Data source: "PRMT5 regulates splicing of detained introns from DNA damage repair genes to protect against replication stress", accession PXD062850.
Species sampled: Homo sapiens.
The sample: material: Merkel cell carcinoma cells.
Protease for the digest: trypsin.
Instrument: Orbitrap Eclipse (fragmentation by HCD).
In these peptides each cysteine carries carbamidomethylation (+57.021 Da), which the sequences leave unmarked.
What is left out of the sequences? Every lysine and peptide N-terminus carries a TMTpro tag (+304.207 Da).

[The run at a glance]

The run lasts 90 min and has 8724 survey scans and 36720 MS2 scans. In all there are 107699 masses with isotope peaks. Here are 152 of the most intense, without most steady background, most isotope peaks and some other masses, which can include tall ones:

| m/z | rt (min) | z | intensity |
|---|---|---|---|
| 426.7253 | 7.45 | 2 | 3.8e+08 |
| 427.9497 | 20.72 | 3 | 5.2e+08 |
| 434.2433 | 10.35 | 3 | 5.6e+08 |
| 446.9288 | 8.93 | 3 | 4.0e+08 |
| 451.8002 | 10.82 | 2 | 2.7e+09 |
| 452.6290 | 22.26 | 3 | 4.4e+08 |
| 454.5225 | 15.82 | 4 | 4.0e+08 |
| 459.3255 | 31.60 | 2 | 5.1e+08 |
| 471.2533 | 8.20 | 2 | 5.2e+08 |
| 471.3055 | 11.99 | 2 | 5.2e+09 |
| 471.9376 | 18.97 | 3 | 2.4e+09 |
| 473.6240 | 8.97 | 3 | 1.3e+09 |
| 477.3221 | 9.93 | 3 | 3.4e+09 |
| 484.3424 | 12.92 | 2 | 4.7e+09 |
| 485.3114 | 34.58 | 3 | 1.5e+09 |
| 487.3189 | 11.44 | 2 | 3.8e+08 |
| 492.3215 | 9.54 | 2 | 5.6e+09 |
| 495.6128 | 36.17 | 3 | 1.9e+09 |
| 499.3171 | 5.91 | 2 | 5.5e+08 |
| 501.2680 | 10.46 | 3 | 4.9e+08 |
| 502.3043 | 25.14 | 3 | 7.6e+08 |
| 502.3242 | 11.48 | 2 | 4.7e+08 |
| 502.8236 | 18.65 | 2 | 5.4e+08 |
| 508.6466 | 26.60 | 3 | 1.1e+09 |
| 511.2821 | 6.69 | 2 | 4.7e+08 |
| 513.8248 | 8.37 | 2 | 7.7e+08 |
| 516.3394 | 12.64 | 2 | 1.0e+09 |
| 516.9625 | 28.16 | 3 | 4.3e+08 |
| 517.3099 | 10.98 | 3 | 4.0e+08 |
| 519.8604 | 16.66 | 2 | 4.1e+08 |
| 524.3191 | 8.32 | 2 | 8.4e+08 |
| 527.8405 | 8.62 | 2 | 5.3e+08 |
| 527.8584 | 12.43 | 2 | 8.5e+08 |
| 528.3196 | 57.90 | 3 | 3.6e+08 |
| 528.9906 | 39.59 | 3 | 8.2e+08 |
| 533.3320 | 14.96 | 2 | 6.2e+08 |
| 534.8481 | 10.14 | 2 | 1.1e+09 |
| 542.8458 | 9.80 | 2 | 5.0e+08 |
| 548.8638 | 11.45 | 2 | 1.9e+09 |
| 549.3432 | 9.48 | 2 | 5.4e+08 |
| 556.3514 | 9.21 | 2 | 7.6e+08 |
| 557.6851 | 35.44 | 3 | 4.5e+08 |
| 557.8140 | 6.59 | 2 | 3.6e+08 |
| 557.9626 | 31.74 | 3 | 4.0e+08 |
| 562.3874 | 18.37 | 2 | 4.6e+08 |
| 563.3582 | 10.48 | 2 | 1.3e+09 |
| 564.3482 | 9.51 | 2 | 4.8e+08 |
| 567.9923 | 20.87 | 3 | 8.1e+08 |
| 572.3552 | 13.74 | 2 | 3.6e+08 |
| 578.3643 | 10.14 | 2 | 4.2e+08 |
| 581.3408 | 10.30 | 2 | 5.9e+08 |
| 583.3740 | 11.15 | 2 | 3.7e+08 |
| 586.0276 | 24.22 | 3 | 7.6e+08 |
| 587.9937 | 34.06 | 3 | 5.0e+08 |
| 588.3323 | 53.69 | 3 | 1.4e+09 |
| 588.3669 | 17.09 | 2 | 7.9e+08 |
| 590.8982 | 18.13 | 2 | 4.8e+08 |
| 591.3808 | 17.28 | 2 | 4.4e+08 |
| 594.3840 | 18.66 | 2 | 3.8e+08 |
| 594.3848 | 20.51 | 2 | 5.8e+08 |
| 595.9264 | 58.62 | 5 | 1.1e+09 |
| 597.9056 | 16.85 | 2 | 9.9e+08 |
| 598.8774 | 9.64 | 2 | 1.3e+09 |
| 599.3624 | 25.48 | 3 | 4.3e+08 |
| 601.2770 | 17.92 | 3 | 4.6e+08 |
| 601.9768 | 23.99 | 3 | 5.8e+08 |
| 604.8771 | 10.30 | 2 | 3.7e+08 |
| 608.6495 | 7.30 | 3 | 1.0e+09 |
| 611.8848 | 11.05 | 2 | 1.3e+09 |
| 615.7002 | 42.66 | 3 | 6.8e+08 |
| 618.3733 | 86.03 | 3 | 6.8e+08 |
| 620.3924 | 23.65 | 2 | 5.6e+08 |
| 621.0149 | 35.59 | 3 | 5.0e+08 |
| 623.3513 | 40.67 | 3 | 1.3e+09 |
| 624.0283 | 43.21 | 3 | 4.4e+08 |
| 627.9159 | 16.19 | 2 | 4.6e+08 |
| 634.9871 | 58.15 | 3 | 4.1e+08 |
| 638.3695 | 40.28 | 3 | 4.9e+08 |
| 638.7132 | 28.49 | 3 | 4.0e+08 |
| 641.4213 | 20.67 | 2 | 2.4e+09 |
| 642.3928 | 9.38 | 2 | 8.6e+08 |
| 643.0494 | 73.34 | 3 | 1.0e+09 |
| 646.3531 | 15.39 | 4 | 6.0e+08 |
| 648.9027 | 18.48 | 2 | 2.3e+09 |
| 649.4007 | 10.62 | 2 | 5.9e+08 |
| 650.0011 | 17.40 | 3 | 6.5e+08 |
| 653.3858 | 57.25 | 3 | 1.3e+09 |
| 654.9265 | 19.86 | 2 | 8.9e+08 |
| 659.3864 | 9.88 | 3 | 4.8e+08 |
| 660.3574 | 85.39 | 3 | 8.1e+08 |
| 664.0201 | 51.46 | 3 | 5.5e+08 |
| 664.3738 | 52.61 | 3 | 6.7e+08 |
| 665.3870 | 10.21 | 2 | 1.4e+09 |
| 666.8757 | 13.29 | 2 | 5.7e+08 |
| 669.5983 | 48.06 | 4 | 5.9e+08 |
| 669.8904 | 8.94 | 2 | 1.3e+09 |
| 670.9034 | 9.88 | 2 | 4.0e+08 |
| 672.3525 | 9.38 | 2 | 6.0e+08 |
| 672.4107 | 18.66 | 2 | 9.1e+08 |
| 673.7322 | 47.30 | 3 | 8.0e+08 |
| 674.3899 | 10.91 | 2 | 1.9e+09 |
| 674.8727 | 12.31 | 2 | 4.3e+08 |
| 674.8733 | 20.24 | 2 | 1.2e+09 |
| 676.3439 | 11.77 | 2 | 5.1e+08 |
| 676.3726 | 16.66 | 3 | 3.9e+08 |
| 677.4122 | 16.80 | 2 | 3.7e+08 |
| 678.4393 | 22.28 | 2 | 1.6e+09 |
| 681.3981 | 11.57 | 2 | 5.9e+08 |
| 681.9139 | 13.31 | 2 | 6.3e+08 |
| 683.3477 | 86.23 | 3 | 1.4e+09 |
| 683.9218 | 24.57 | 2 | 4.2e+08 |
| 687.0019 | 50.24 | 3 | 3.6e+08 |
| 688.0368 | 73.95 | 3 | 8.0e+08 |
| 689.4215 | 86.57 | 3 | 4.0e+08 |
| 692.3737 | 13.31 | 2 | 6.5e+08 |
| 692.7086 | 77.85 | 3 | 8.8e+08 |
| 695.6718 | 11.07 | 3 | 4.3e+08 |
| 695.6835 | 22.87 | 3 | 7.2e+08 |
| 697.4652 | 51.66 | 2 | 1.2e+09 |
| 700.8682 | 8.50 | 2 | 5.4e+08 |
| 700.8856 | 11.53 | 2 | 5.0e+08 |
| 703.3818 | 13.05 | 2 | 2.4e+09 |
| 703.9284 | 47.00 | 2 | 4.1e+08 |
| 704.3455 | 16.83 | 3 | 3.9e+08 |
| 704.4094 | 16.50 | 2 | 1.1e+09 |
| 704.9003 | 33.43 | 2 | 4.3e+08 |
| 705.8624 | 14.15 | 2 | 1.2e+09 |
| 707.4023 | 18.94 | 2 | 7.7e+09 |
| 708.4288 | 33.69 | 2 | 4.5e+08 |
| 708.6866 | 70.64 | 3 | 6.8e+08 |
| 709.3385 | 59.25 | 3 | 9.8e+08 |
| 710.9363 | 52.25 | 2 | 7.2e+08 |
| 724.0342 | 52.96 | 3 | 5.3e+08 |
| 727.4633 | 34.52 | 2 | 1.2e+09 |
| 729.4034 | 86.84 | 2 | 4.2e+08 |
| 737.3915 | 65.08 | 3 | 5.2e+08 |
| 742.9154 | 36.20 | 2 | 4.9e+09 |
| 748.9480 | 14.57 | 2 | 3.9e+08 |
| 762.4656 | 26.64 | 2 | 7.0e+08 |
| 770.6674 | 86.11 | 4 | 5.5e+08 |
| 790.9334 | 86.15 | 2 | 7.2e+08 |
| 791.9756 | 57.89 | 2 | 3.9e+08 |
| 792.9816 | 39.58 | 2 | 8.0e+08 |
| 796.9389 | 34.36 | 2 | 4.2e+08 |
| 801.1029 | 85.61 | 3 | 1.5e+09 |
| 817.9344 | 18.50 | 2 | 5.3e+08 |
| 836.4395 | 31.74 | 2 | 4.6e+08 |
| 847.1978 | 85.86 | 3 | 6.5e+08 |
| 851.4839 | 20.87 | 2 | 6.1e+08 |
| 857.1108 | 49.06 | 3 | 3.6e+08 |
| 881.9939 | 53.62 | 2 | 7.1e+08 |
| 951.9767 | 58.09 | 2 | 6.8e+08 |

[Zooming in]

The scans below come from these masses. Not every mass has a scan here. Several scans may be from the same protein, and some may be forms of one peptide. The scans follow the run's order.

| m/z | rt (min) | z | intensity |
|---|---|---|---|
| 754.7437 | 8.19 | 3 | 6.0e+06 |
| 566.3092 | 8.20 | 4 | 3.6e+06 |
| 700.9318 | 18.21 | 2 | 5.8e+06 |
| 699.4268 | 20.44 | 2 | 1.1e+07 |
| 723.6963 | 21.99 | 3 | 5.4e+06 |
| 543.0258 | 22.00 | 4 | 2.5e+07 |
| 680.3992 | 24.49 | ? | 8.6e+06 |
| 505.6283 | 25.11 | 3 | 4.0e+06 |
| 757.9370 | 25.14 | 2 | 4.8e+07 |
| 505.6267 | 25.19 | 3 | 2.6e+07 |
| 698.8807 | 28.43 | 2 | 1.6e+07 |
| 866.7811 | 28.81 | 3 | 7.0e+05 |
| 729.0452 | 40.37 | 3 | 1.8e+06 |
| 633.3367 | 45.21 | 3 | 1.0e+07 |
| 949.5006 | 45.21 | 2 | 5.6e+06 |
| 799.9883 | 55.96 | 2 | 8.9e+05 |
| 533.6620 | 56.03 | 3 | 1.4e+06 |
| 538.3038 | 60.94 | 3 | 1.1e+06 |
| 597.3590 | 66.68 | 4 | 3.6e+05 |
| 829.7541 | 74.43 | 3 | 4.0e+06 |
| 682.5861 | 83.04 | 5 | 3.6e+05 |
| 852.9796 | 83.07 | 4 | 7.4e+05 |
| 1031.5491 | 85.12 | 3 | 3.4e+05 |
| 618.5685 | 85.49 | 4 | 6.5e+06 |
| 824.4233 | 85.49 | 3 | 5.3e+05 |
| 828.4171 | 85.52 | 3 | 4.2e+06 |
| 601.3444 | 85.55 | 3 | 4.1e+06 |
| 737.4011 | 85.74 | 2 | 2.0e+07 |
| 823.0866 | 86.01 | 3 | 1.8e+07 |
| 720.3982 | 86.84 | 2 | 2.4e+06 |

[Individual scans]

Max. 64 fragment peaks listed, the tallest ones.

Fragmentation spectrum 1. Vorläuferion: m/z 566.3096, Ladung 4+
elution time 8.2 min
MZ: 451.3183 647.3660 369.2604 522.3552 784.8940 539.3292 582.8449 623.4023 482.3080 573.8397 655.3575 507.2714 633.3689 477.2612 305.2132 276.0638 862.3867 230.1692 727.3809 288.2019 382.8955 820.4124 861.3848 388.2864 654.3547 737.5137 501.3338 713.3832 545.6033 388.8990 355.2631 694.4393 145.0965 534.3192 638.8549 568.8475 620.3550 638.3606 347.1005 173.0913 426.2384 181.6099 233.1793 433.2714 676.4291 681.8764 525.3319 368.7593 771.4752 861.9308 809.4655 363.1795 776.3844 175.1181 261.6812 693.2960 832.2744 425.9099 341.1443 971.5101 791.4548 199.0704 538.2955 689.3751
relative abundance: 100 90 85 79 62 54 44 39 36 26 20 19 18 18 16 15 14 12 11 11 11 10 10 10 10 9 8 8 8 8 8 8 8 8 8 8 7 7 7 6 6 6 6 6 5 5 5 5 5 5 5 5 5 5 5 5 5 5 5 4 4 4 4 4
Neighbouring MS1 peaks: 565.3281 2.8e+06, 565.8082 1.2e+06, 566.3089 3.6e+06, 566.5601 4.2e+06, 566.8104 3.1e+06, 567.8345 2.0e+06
Ion assignments:
451.3183 y1
647.3660 b6++
369.2604 b1++
522.3552 y2
784.8940 b8++
539.3292 b4++
582.8449 b5++
623.4023 y3
482.3080 b3++
573.8397 b5-H2O++
305.2132 cleaved tag
276.0638 int(CD)
727.3809 b7++
820.4124 b9++
737.5137 b1
694.4393 y4
145.0965 int(AT-CO)
638.8549 b6-NH3++
638.3606 b6-H2O++
347.1005 int(CDA)
173.0913 int(AT)
676.4291 y4-H2O
861.9308 b10-H2O++
809.4655 y5
776.3844 b8-NH3++
261.6812 y2++
341.1443 int(PEN)
791.4548 y5-H2O
Candidates, best first: {"KPENSECDATAK": "very strong"}
Source protein: Sortilin (SORT1, Q99523)

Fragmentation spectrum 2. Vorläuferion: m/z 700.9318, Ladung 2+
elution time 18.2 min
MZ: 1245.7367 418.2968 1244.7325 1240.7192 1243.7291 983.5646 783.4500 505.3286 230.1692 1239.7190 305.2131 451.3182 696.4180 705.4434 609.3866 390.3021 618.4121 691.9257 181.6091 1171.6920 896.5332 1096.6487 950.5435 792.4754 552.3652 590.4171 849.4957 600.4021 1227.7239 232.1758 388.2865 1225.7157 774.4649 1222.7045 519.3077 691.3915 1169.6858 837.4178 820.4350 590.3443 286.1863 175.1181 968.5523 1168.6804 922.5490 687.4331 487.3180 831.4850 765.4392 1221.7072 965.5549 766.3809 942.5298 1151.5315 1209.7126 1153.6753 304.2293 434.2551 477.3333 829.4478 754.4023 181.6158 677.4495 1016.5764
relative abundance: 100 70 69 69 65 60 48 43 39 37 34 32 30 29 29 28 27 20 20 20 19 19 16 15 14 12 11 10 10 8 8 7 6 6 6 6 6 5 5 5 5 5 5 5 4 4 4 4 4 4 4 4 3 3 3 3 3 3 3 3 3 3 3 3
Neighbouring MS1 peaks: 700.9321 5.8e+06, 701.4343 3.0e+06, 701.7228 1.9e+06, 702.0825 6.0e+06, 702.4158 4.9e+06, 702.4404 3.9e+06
Ion assignments:
418.2968 b1
983.5646 y7
783.4500 y5
505.3286 b2
305.2131 cleaved tag
451.3182 y1
696.4180 y4
705.4434 b4
609.3866 y3
390.3021 a1
618.4121 b3
691.9257 precursor-H2O++
896.5332 y6
950.5435 b7
792.4754 b5
552.3652 y2
590.4171 a3
849.4957 b6
600.4021 b3-H2O
774.4649 b5-H2O
922.5490 a7
687.4331 b4-H2O
487.3180 b2-H2O
831.4850 b6-H2O
765.4392 y5-H2O
965.5549 y7-H2O
477.3333 a2
677.4495 a4
Candidates, best first: {"LSLSSGTK": "very strong"}
Source protein: Serine/threonine-protein phosphatase 4 regulatory subunit 3A (PPP4R3A, Q6IN85)

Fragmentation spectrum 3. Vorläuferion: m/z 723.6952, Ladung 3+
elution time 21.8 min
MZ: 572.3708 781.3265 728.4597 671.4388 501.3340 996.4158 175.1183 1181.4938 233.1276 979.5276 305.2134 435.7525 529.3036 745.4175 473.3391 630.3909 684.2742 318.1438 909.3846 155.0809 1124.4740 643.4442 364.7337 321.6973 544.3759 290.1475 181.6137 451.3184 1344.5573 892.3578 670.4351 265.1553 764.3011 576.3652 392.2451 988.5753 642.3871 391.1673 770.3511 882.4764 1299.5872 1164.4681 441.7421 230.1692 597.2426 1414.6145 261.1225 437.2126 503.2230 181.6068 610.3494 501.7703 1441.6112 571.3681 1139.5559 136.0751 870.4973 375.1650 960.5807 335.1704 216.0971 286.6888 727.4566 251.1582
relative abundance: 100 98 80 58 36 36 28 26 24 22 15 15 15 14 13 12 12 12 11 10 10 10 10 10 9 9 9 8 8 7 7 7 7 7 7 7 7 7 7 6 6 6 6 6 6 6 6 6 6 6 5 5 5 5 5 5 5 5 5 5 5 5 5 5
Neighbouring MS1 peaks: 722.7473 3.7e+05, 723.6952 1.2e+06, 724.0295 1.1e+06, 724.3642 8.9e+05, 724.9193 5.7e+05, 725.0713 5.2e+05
Ion assignments:
175.1183 y1
979.5276 y9
305.2134 cleaved tag
435.7525 b5++
529.3036 b2
745.4175 y7
630.3909 y6
321.6973 b3++
265.1553 b2++
392.2451 b1
642.3871 b3
770.3511 b10++
882.4764 y8
1299.5872 y11
441.7421 y8++
1414.6145 y12
1139.5559 y10
870.4973 b5
Candidates, best first: {"SHLLDCCPHDILAGTR": "very strong"}
Source protein: Putative RNA-binding protein Luc7-like 1 (LUC7L, Q9NQ29)

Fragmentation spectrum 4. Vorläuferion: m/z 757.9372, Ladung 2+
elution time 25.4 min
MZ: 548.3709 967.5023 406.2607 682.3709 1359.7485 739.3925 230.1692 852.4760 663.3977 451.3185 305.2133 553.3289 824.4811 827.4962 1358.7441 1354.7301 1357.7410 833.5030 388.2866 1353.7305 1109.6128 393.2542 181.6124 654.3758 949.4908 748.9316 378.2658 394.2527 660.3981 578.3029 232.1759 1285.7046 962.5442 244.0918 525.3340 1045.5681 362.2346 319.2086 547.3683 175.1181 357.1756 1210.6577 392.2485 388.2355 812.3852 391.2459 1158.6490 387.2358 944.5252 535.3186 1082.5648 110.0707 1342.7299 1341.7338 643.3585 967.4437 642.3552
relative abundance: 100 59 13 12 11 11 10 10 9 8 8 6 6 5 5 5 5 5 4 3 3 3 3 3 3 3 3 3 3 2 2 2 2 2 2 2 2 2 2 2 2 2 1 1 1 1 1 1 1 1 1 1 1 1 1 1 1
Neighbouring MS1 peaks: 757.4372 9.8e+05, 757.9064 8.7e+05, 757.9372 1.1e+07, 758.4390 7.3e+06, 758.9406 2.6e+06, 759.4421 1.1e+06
Ion assignments:
548.3709 y2
967.5023 b6
406.2607 b1
682.3709 b3
739.3925 b4
852.4760 b5
663.3977 y3
451.3185 y1
305.2133 cleaved tag
553.3289 b2
824.4811 a5
833.5030 y5
1109.6128 y7
654.3758 a3
949.4908 b6-H2O
748.9316 precursor-H2O++
378.2658 a1
962.5442 y6
525.3340 a2
535.3186 b2-H2O
Candidates, best first: {"TFEGIDPK": "very strong"}
Source protein: Rab GDP dissociation inhibitor beta (GDI2, P50395)

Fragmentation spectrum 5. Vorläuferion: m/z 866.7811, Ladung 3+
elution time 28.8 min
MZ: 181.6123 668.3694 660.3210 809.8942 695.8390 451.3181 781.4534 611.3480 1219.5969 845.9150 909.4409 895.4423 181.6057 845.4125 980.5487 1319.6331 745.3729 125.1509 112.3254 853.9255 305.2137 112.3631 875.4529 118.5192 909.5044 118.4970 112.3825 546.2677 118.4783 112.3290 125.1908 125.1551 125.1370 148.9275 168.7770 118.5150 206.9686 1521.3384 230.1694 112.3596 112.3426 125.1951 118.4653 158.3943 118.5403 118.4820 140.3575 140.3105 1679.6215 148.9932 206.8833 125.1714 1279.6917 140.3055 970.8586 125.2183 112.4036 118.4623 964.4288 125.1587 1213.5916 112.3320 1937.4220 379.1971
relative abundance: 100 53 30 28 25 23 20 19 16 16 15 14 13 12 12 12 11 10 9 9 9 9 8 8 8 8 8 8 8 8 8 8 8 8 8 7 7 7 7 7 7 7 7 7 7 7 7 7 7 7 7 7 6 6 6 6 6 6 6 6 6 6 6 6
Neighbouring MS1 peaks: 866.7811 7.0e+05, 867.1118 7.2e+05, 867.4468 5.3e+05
Ion assignments:
668.3694 y3
660.3210 b9++
809.8942 b12++
695.8390 b10++
451.3181 y1
781.4534 y4
611.3480 y2
845.9150 b13++ 13C
909.4409 b14++
845.4125 b13++
980.5487 y6
1319.6331 b9
745.3729 b11++
305.2137 cleaved tag
909.5044 y5
546.2677 b7++
1279.6917 y9
Candidates, best first: {"EGAREEDLDAVEAQIGCK": "very strong"}
Source protein: F-box only protein 3 (FBXO3, Q9UK99)

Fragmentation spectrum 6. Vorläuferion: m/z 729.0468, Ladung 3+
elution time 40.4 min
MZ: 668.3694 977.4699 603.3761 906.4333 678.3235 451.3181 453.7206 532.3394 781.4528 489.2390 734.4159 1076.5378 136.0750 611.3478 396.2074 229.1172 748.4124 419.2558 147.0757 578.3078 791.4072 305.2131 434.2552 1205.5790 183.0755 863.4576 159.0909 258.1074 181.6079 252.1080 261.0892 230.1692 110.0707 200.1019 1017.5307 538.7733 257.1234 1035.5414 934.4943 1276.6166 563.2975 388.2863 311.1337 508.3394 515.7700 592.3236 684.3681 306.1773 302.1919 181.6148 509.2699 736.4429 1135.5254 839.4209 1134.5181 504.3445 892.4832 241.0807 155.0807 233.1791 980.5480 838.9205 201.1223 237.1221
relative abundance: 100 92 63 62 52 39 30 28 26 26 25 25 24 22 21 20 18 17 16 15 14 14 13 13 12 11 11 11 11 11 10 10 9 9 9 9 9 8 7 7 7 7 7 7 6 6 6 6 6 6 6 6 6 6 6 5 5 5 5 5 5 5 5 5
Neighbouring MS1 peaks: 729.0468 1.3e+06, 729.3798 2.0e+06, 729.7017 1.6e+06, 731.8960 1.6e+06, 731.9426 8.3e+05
Relative to scan 5, the neutral mass is about 413.20 Da lighter. The peaks in common include scan 5's y1, y2, y3, y4 and y6. Moved by the same mass: that scan's b9 to 906.4333 (b5 here).
Ion assignments:
668.3694 y3
977.4699 b6
906.4333 b5
678.3235 b3
451.3181 y1
781.4528 y4
1076.5378 b7
611.3478 y2
229.1172 int(DL)
791.4072 b4
305.2131 cleaved tag
434.2552 b1
1205.5790 b8
200.1019 int(AQ)
1276.6166 b9
563.2975 b2
306.1773 y2++
892.4832 y5-NH3
980.5480 y6
201.1223 int(DL-CO)
Candidates, best first: {"EEDLDAVEAQIGCK": "very strong"}
Source protein: F-box only protein 3 (FBXO3, Q9UK99)

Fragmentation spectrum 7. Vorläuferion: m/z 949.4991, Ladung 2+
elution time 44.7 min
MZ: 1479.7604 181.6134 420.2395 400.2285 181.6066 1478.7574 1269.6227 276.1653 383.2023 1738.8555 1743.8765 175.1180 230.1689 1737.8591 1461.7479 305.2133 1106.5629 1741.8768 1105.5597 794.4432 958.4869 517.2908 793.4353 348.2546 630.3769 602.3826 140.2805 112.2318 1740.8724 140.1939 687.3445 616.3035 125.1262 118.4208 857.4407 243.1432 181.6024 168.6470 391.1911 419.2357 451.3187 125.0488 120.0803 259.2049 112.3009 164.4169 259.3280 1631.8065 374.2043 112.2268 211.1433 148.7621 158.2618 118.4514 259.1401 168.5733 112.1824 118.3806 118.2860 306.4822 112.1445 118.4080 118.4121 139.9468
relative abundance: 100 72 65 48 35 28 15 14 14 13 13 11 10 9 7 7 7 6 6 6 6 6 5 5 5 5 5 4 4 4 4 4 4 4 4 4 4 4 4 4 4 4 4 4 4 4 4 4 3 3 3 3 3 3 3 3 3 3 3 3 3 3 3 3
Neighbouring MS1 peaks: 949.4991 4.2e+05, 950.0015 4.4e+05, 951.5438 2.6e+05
Ion assignments:
420.2395 b1
400.2285 y4
1478.7574 y14
383.2023 y4-NH3
175.1180 y1
1461.7479 y14-NH3
305.2133 cleaved tag
1106.5629 y11 13C
1105.5597 y11
958.4869 y10
517.2908 b2
793.4353 b4
630.3769 b3
602.3826 a3
687.3445 y7
616.3035 y6
857.4407 y9
120.0803 imm(F)
374.2043 int(PIY)
Candidates, best first: {"DPIYFTGLASEPGAR": "very strong"}
Source protein: Sortilin (SORT1, Q99523)

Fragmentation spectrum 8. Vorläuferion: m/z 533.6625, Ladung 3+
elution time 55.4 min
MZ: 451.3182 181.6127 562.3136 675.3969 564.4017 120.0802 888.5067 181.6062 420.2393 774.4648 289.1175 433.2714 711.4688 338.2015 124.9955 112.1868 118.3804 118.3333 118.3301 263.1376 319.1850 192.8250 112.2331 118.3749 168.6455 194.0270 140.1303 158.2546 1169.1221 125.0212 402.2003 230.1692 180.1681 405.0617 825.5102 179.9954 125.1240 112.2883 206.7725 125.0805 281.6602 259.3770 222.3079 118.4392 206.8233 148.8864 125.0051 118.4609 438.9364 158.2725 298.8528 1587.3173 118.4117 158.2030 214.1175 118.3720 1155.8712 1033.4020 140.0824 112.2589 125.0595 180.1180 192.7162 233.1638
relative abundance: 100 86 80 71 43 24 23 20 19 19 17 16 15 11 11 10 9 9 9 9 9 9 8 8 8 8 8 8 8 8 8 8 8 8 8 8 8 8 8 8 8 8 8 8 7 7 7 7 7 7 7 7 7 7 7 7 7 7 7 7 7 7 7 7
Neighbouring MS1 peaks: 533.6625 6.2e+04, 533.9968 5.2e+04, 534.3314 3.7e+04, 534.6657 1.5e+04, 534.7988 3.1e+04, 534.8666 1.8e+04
Ion assignments:
451.3182 y1
562.3136 b2
675.3969 b3
564.4017 y2
120.0802 imm(F)
888.5067 b5
774.4648 b4
433.2714 b1
711.4688 y3
825.5102 y4
214.1175 int(VN)
Candidates, best first: {"QELVNFLK": "very strong"}
Source protein: Serine/threonine-protein phosphatase 4 regulatory subunit 3A (PPP4R3A, Q6IN85)

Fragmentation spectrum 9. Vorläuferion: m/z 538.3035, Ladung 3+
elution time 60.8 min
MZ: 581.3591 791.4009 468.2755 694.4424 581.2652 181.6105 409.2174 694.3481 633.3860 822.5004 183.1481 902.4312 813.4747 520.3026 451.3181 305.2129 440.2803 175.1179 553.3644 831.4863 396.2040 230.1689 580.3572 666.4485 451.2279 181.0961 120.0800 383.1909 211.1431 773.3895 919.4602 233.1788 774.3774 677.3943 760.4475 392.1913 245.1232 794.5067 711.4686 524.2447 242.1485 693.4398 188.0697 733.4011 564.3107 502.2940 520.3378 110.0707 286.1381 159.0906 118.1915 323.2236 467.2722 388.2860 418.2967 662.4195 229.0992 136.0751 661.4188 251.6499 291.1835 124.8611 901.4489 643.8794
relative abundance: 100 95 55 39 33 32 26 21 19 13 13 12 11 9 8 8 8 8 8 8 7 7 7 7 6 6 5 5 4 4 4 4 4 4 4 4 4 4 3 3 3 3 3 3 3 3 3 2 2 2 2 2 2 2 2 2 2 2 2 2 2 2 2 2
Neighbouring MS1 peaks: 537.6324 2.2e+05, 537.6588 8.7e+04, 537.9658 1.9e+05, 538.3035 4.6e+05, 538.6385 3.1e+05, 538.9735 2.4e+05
Ion assignments:
581.3591 b2
791.4009 y7
468.2755 b1
694.4424 b3
581.2652 y5
409.2174 y3
694.3481 y6
822.5004 b4
183.1481 int(PL-CO)
902.4312 y8-NH3
305.2129 cleaved tag
440.2803 a1
175.1179 y1
553.3644 a2
396.2040 y7++
666.4485 a3
451.2279 y8-H2O++
120.0800 imm(F)
383.1909 int(PLGD)
211.1431 int(PL)
773.3895 y7-H2O
919.4602 y8
774.3774 y7-NH3
392.1913 y3-NH3
245.1232 y2-NH3
794.5067 a4
524.2447 y4
242.1485 int(LQ)
564.3107 y10-H2O++
286.1381 int(LGD)
136.0751 imm(Y)
901.4489 y8-H2O
Candidates, best first: {"YLLQPLGDFSR": "very strong"}
Source protein: Protein MON2 homolog (MON2, Q7Z3U7)

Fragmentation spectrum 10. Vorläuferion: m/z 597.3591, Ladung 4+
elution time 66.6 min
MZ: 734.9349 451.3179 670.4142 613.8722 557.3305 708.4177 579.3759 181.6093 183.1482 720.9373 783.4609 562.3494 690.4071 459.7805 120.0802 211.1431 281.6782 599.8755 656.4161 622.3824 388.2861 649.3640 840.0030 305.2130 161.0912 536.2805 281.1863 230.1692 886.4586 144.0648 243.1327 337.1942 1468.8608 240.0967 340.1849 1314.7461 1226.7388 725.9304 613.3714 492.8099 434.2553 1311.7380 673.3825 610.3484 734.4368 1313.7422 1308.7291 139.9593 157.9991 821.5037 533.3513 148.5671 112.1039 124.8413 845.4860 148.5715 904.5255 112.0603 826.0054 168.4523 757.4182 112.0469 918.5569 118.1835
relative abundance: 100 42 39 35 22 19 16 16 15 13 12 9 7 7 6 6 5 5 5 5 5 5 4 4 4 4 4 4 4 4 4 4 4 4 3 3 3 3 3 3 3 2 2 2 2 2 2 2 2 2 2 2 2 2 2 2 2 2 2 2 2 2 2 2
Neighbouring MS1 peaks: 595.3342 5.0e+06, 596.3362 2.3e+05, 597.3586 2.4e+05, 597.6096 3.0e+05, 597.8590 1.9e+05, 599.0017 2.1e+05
Ion assignments:
734.9349 b10++
451.3179 y1
670.4142 b9++
613.8722 b8++
557.3305 b7++
708.4177 y3
579.3759 y2
183.1482 int(PI-CO)
783.4609 b11++
562.3494 y2-NH3
690.4071 y3-H2O
459.7805 y5++
211.1431 int(PI)
281.6782 y2-NH3++
840.0030 b12++
305.2130 cleaved tag
243.1327 int(LE)
1468.8608 b10
340.1849 int(LEP)
1226.7388 b8
725.9304 b10-H2O++
492.8099 b6++
434.2553 b1
821.5037 y4
904.5255 b13++
918.5569 y5
Candidates, best first: {"EIRPALELLEPIEQK": "very strong"}
Source protein: Rab GDP dissociation inhibitor beta (GDI2, P50395)

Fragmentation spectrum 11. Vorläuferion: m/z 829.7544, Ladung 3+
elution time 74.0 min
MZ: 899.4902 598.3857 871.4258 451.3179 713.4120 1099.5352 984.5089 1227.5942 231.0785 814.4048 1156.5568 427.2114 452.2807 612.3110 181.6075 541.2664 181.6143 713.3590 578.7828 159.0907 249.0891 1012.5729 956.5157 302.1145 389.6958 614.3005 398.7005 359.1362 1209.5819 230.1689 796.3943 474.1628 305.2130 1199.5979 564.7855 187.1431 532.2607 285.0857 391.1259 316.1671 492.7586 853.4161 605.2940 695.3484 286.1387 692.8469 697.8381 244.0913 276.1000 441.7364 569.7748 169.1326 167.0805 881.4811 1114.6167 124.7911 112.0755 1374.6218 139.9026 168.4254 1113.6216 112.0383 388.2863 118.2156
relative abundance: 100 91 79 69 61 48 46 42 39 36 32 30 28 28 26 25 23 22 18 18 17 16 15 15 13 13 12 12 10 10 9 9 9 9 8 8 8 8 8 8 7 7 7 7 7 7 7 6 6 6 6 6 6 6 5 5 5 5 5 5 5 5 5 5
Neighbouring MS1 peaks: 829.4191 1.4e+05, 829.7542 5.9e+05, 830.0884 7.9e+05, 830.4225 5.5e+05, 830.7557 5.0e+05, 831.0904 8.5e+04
Ion assignments:
899.4902 y4
598.3857 y2
871.4258 b5
451.3179 y1
713.4120 y3
1099.5352 b7
984.5089 b6
1227.5942 b9
231.0785 int(M(+15.99)T-H2O)
814.4048 b4
1156.5568 b8
452.2807 b1
612.3110 b2
713.3590 b3
159.0907 imm(W)
249.0891 int(M(+15.99)T)
1012.5729 y5
956.5157 a6
302.1145 int(WD)
1209.5819 b9-H2O
796.3943 b4-H2O
305.2130 cleaved tag
1199.5979 a9
391.1259 int(DGAM(+15.99))
853.4161 b5-H2O
695.3484 b3-H2O
286.1387 int(GID)
244.0913 int(DGA)
276.1000 int(GAM(+15.99))
441.7364 y4-NH3++
881.4811 y4-H2O
1114.6167 y6 13C
1374.6218 b10
1113.6216 y6
Candidates, best first: {"FCTTGIDGAM(+15.99)TIWDFK": "very strong"}
Source protein: Actin-related protein 2/3 complex subunit 1A (ARPC1A, Q92747)

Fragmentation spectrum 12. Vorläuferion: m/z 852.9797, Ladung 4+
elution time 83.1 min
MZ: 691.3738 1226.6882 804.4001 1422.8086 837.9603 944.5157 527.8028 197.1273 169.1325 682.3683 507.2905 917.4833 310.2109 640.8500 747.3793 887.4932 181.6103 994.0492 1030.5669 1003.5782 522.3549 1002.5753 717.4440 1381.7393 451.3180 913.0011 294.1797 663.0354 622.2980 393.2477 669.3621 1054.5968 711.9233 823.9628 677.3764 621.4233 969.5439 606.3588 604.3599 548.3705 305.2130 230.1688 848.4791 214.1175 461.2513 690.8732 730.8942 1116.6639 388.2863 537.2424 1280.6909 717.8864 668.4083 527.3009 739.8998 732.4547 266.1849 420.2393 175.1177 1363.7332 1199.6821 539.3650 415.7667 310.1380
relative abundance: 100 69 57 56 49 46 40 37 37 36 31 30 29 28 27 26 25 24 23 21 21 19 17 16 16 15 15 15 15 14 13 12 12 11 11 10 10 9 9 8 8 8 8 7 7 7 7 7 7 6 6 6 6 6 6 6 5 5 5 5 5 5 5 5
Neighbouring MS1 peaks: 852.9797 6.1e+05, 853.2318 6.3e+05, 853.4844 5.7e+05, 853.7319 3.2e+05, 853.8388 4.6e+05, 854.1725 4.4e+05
Ion assignments:
691.3738 b7++
1226.6882 y12
804.4001 y8
1422.8086 y14
837.9603 b10++
944.5157 b12++
527.8028 b4++
197.1273 int(PV)
169.1325 int(PV-CO)
682.3683 b7-H2O++
507.2905 int(PPVVN)
917.4833 y9
310.2109 int(PVL)
640.8500 b6++
747.3793 y7
887.4932 b11++
994.0492 b13++
1030.5669 y10
1381.7393 b7
294.1797 int(PPV)
622.2980 b3
393.2477 int(PPVV)
1054.5968 b4
606.3588 int(PPVVNV)
305.2130 cleaved tag
848.4791 precursor-H2O++++
214.1175 int(VN)
730.8942 b8-H2O++
537.2424 y5
1280.6909 b6
739.8998 b8++
420.2393 b1
175.1177 y1
1363.7332 b7-H2O
Candidates, best first: {"DSDKPETPPVVNVPVPVLIGPISGMSR": "very strong"}
Source protein: Protein MON2 homolog (MON2, Q7Z3U7)

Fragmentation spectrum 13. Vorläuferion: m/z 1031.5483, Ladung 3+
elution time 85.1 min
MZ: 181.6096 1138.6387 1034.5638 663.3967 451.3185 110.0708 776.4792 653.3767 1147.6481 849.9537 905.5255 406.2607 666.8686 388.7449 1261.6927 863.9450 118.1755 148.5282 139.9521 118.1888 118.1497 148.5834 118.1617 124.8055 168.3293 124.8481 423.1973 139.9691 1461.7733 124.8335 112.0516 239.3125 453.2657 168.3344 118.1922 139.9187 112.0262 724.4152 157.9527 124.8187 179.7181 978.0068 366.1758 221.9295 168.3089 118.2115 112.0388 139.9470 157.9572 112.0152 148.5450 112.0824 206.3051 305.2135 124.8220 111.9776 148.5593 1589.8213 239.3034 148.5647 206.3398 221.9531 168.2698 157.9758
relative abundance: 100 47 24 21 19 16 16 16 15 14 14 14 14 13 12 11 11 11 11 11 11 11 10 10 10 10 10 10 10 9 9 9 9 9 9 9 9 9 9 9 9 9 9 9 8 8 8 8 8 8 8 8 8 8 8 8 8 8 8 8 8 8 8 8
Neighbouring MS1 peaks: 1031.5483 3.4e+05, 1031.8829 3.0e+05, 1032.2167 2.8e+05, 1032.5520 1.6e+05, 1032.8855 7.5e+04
Ion assignments:
1138.6387 y8
1034.5638 b7
663.3967 b4
451.3185 y1
110.0708 imm(H)
776.4792 b5
653.3767 y3
1147.6481 b8
905.5255 b6
406.2607 b1
1261.6927 b9
863.9450 b14++
423.1973 int(GHLD)
1461.7733 b11
724.4152 y4
978.0068 b16++
366.1758 int(HLD)
305.2135 cleaved tag
1589.8213 b13
Candidates, best first: {"TSGLLEELNAEAGHLDPGFLASDK": "very strong"}
Source protein: Protein ARK2N (ARK2N, Q96B23)

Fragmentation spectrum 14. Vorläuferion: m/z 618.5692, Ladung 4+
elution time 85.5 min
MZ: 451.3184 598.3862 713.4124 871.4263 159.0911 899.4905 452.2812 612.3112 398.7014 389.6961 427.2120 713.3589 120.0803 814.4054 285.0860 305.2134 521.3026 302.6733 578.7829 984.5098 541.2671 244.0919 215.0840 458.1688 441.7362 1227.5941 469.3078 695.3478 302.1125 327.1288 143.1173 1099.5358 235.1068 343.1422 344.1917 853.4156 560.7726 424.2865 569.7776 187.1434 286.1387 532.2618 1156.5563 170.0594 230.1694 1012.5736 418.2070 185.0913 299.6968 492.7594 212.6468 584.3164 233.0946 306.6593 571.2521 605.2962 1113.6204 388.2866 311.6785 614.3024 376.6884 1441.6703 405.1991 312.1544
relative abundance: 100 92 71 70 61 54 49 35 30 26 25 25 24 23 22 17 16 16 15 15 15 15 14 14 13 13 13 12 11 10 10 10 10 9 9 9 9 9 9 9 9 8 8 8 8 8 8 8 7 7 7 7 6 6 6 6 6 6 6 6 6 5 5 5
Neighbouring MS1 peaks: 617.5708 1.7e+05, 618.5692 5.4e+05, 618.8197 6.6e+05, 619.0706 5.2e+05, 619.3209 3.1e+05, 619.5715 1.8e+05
Relative to scan 11, the neutral mass is about 15.99 Da lighter. Shared peaks include scan 11's b8, b9, y1, y2, y3, y4, y5 and y6.
Ion assignments:
451.3184 y1
598.3862 y2
713.4124 y3
871.4263 b5
159.0911 imm(W)
899.4905 y4
452.2812 b1
612.3112 b2
713.3589 b3
120.0803 imm(F)
814.4054 b4
305.2134 cleaved tag
984.5098 b6
244.0919 int(DGA)
215.0840 int(MT-H2O)
441.7362 y4-NH3++
1227.5941 b9
695.3478 b3-H2O
302.1125 int(WD)
1099.5358 b7
853.4156 b5-H2O
424.2865 a1
286.1387 int(GID)
1156.5563 b8
1012.5736 y5
299.6968 y2++
584.3164 a2
233.0946 int(MT)
1113.6204 y6
1441.6703 b11-H2O
Candidates, best first: {"FCTTGIDGAMTIWDFK": "very strong"}
Source protein: Actin-related protein 2/3 complex subunit 1A (ARPC1A, Q92747)

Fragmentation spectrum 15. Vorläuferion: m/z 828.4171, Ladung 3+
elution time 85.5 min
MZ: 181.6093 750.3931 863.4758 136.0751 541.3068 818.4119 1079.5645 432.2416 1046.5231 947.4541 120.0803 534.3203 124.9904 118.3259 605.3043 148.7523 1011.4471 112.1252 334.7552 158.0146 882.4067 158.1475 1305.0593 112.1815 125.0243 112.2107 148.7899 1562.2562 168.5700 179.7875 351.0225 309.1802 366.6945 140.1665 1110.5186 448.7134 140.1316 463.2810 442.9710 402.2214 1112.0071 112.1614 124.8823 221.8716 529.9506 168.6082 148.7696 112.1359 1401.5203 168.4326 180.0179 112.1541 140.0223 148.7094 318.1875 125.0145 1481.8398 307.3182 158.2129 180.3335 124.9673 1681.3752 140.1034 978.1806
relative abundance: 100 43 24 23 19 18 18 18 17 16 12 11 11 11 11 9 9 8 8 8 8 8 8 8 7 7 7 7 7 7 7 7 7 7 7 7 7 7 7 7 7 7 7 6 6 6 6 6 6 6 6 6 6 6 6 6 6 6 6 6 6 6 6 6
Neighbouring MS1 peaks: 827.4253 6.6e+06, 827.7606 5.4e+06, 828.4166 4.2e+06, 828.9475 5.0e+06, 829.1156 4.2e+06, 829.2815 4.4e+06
Ion assignments:
750.3931 b5
863.4758 b6
136.0751 imm(Y)
541.3068 y5-CH4SO
818.4119 y7-CH4SO
1079.5645 b8-H2O
1046.5231 y9-CH4SO
947.4541 y8-CH4SO
120.0803 imm(F)
534.3203 b3
605.3043 y5
1011.4471 y8
882.4067 y7
1110.5186 y9
463.2810 b2
Candidates, best first: {"SAATDIFSYLVEYNPSM(+15.99)VR": "very strong"}
Source protein: Serine/threonine-protein phosphatase 4 regulatory subunit 3A (PPP4R3A, Q6IN85)

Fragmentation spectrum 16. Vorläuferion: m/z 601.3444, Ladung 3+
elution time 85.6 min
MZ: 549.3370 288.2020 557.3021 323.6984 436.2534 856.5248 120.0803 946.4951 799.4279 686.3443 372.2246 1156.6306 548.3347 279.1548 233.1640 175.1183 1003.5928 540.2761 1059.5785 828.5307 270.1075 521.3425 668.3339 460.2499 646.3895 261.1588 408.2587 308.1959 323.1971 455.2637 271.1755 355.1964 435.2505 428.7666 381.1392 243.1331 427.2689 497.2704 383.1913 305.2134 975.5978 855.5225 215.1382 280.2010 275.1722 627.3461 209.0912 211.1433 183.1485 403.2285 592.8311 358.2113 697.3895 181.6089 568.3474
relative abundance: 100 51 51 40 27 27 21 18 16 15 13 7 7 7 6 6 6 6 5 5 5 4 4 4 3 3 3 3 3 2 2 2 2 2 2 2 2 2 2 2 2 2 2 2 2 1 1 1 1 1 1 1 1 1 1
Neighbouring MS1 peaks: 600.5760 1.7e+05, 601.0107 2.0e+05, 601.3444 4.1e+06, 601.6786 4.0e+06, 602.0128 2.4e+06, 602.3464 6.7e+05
Ion assignments:
549.3370 b2
288.2020 y2
557.3021 y5
436.2534 b1
856.5248 b5
120.0803 imm(F)
946.4951 y8
799.4279 y7
686.3443 y6
1156.6306 y10
279.1548 y5++
233.1640 int(LF-CO)
175.1183 y1
1003.5928 b6
540.2761 y5-NH3
1059.5785 y9
828.5307 a5
270.1075 int(PGD)
521.3425 a2
668.3339 y6-H2O
460.2499 y4
646.3895 b3
261.1588 int(LF)
408.2587 a1
308.1959 int(LPP)
455.2637 int(PPLF)
271.1755 y2-NH3
243.1331 int(LE)
383.1913 int(PGDL)
305.2134 cleaved tag
975.5978 a6
215.1382 int(LE-CO)
627.3461 y11++
211.1433 int(LP)
183.1485 int(LP-CO)
403.2285 y3
358.2113 int(PLF)
697.3895 int(PPLFLE)
568.3474 int(PPLFL)
Candidates, best first: {"MLPPLFLEPGDLR": "very strong"}
Source protein: Cytochrome c oxidase subunit 2 (MT-CO2, P00403)

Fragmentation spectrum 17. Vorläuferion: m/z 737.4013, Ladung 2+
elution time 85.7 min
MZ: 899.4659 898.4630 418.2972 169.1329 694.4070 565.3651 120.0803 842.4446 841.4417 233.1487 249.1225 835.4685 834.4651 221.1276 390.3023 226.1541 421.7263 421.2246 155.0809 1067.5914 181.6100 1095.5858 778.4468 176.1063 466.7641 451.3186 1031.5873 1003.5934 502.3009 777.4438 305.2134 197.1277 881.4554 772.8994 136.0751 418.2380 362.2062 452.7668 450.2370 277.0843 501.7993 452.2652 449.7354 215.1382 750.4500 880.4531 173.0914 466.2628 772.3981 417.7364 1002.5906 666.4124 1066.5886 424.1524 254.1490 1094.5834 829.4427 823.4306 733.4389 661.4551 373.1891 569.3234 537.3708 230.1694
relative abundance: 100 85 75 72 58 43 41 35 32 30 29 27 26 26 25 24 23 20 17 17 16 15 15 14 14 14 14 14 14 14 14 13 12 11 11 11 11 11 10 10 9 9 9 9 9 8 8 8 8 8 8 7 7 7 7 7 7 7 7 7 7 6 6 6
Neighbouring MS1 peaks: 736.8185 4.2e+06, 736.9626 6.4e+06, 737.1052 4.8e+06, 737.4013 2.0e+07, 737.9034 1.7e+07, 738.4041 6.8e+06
Ion assignments:
898.4630 b5
418.2972 b1
694.4070 b3
565.3651 b2
120.0803 imm(F)
841.4417 b4
233.1487 y2
835.4685 b5-CH4SO 13C
834.4651 b5-CH4SO
390.3023 a1
777.4438 b4-CH4SO
305.2134 cleaved tag
362.2062 y3-H2O
215.1382 y2-H2O
880.4531 b5-H2O
666.4124 a3
1066.5886 a7
424.1524 int(FEM(+15.99))
254.1490 int(GPV)
1094.5834 b7
823.4306 b4-H2O
537.3708 a2
Candidates, best first: {"IFEM(+15.99)GPVFTL": "very strong"}
Source protein: Cytochrome c oxidase subunit 2 (MT-CO2, P00403)

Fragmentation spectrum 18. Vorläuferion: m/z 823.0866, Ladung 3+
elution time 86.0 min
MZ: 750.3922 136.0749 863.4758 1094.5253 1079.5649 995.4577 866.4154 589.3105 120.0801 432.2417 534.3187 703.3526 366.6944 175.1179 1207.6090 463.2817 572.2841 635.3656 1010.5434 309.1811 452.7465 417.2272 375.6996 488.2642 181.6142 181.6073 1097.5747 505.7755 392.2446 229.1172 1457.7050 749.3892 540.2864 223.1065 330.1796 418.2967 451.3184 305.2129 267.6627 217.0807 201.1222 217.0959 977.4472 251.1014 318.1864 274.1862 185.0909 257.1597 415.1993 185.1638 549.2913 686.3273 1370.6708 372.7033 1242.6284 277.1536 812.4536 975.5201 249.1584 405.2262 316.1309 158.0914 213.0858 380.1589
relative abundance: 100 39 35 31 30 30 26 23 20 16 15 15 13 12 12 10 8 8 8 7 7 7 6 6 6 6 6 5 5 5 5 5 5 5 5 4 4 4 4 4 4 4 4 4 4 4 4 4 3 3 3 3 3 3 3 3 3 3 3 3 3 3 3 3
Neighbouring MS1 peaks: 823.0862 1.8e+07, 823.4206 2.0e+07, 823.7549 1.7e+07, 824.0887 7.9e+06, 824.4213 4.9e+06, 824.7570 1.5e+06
Compared with scan 15, this peptide measures about 15.99 Da lighter. Shared peaks include scan 15's b2, b3, b5 and b6. Moved by the same mass: scan 15's y5 to 589.3105, y7 to 866.4154, y8 to 995.4577, y9 to 1094.5253.
Ion assignments:
750.3922 b5
136.0749 imm(Y)
863.4758 b6
1094.5253 y9
1079.5649 b8-H2O
995.4577 y8
866.4154 y7
589.3105 y5
120.0801 imm(F)
534.3187 b3
703.3526 y6
175.1179 y1
1207.6090 y10
463.2817 b2
572.2841 y5-NH3
635.3656 b4
1010.5434 b7
1097.5747 b8
392.2446 b1
229.1172 int(DI)
1457.7050 y12
223.1065 int(SY-CO)
305.2129 cleaved tag
217.0807 int(TD)
201.1222 int(DI-CO)
977.4472 y8-H2O
251.1014 int(SY)
274.1862 y2
185.0909 int(PS)
257.1597 y2-NH3
415.1993 int(PSMV)
686.3273 y6-NH3
1370.6708 y11
1242.6284 b9-H2O
277.1536 int(YL)
249.1584 int(YL-CO)
405.2262 y3
316.1309 int(PSM)
158.0914 y1-NH3
Candidates, best first: {"SAATDIFSYLVEYNPSMVR": "very strong"}
Source protein: Serine/threonine-protein phosphatase 4 regulatory subunit 3A (PPP4R3A, Q6IN85)

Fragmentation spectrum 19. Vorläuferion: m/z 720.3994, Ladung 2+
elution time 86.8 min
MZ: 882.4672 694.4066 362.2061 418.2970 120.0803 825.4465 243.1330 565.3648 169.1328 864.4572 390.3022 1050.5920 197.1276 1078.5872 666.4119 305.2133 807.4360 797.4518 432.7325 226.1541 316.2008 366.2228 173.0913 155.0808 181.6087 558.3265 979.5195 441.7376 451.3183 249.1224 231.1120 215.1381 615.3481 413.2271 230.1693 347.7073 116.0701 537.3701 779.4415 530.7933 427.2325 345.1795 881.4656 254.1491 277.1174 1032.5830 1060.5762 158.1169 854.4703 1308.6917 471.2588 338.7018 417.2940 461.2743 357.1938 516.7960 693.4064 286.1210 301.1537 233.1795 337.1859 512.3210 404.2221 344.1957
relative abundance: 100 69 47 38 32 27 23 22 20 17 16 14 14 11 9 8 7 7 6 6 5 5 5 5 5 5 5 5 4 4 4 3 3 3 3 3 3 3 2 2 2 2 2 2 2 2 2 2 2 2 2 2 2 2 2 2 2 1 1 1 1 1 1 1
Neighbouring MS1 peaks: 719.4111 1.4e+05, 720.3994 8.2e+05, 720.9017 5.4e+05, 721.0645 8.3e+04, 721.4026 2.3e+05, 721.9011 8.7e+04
Compared with scan 17, this peptide measures about 34.00 Da lighter. The peaks in common include scan 17's b1, b2 and b3.
Ion assignments:
882.4672 b5
694.4066 b3
362.2061 y3
418.2970 b1
120.0803 imm(F)
825.4465 b4
565.3648 b2
864.4572 b5-H2O
390.3022 a1
1050.5920 a7
197.1276 y2-H2O
1078.5872 b7
666.4119 a3
305.2133 cleaved tag
807.4360 b4-H2O
797.4518 a4
155.0808 int(GP)
558.3265 y5
979.5195 b6
249.1224 int(FE-CO)
231.1120 int(FT(-18.01))
215.1381 y2
615.3481 y6
537.3701 a2
427.2325 int(PVFT(-18.01))
254.1491 int(GPV)
277.1174 int(FE)
1060.5762 b7-H2O
854.4703 a5
1308.6917 b9
461.2743 y4
286.1210 int(MGP)
344.1957 y3-H2O
Candidates, best first: {"IFEMGPVFT(-18.01)L": "strong"}
Source protein: Cytochrome c oxidase subunit 2 (MT-CO2, P00403)

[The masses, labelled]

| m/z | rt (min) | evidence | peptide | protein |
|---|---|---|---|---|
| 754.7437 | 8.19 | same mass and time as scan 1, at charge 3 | KPENSECDATAK | SORT1 |
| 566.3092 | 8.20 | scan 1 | KPENSECDATAK | SORT1 |
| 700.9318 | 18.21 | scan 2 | LSLSSGTK | PPP4R3A |
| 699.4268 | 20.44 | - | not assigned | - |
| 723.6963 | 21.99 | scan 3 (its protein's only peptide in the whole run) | SHLLDCCPHDILAGTR | LUC7L (rests on one peptide) |
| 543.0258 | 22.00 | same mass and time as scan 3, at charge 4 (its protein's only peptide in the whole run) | SHLLDCCPHDILAGTR | LUC7L (rests on one peptide) |
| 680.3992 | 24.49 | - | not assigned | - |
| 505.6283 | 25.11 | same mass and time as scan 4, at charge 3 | TFEGIDPK | GDI2 |
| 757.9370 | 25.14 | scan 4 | TFEGIDPK | GDI2 |
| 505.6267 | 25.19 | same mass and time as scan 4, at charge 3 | TFEGIDPK | GDI2 |
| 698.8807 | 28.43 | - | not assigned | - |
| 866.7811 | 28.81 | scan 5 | EGAREEDLDAVEAQIGCK | FBXO3 |
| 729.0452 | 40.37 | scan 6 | EEDLDAVEAQIGCK | FBXO3 |
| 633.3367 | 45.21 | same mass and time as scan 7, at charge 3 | DPIYFTGLASEPGAR | SORT1 |
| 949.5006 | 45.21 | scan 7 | DPIYFTGLASEPGAR | SORT1 |
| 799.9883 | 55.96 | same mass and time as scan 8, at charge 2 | QELVNFLK | PPP4R3A |
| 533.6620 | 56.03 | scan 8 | QELVNFLK | PPP4R3A |
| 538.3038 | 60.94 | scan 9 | YLLQPLGDFSR | MON2 |
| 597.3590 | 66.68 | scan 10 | EIRPALELLEPIEQK | GDI2 |
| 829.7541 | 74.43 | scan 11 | FCTTGIDGAM(+15.99)TIWDFK | ARPC1A |
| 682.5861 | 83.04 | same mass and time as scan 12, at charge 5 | DSDKPETPPVVNVPVPVLIGPISGMSR | MON2 |
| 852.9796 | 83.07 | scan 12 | DSDKPETPPVVNVPVPVLIGPISGMSR | MON2 |
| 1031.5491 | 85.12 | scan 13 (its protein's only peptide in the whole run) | TSGLLEELNAEAGHLDPGFLASDK | ARK2N (rests on one peptide) |
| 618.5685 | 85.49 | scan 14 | FCTTGIDGAMTIWDFK | ARPC1A |
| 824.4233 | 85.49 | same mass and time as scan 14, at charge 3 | FCTTGIDGAMTIWDFK | ARPC1A |
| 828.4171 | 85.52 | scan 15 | SAATDIFSYLVEYNPSM(+15.99)VR | PPP4R3A |
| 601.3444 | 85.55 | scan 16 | MLPPLFLEPGDLR | MT-CO2 |
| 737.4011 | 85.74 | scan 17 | IFEM(+15.99)GPVFTL | MT-CO2 |
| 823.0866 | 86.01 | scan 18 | SAATDIFSYLVEYNPSMVR | PPP4R3A |
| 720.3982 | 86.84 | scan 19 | IFEMGPVFT(-18.01)L | MT-CO2 |

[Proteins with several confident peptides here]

- Scans 1 and 7: 2 peptides of Sortilin (SORT1, Q99523). These scans cover residues 442-453 and 565-579 of its 831 residues.
- Scans 2, 8, 15 and 18: 3 peptides of Serine/threonine-protein phosphatase 4 regulatory subunit 3A (PPP4R3A, Q6IN85). These scans cover residues 329-336, 379-397 and 746-753 of its 833 residues.
- Scans 4 and 10: 2 peptides of Rab GDP dissociation inhibitor beta (GDI2, P50395). These scans cover residues 157-164 and 365-379 of its 445 residues.
- Scans 5 and 6: 2 peptides of F-box only protein 3 (FBXO3, Q9UK99). These scans cover residues 120-137 of its 471 residues.
- Scans 9 and 12: 2 peptides of Protein MON2 homolog (MON2, Q7Z3U7). These scans cover residues 1131-1141 and 1181-1207 of its 1717 residues.
- Scans 16, 17 and 19: 2 peptides of Cytochrome c oxidase subunit 2 (MT-CO2, P00403). These scans cover residues 122-134 and 218-227 of its 227 residues.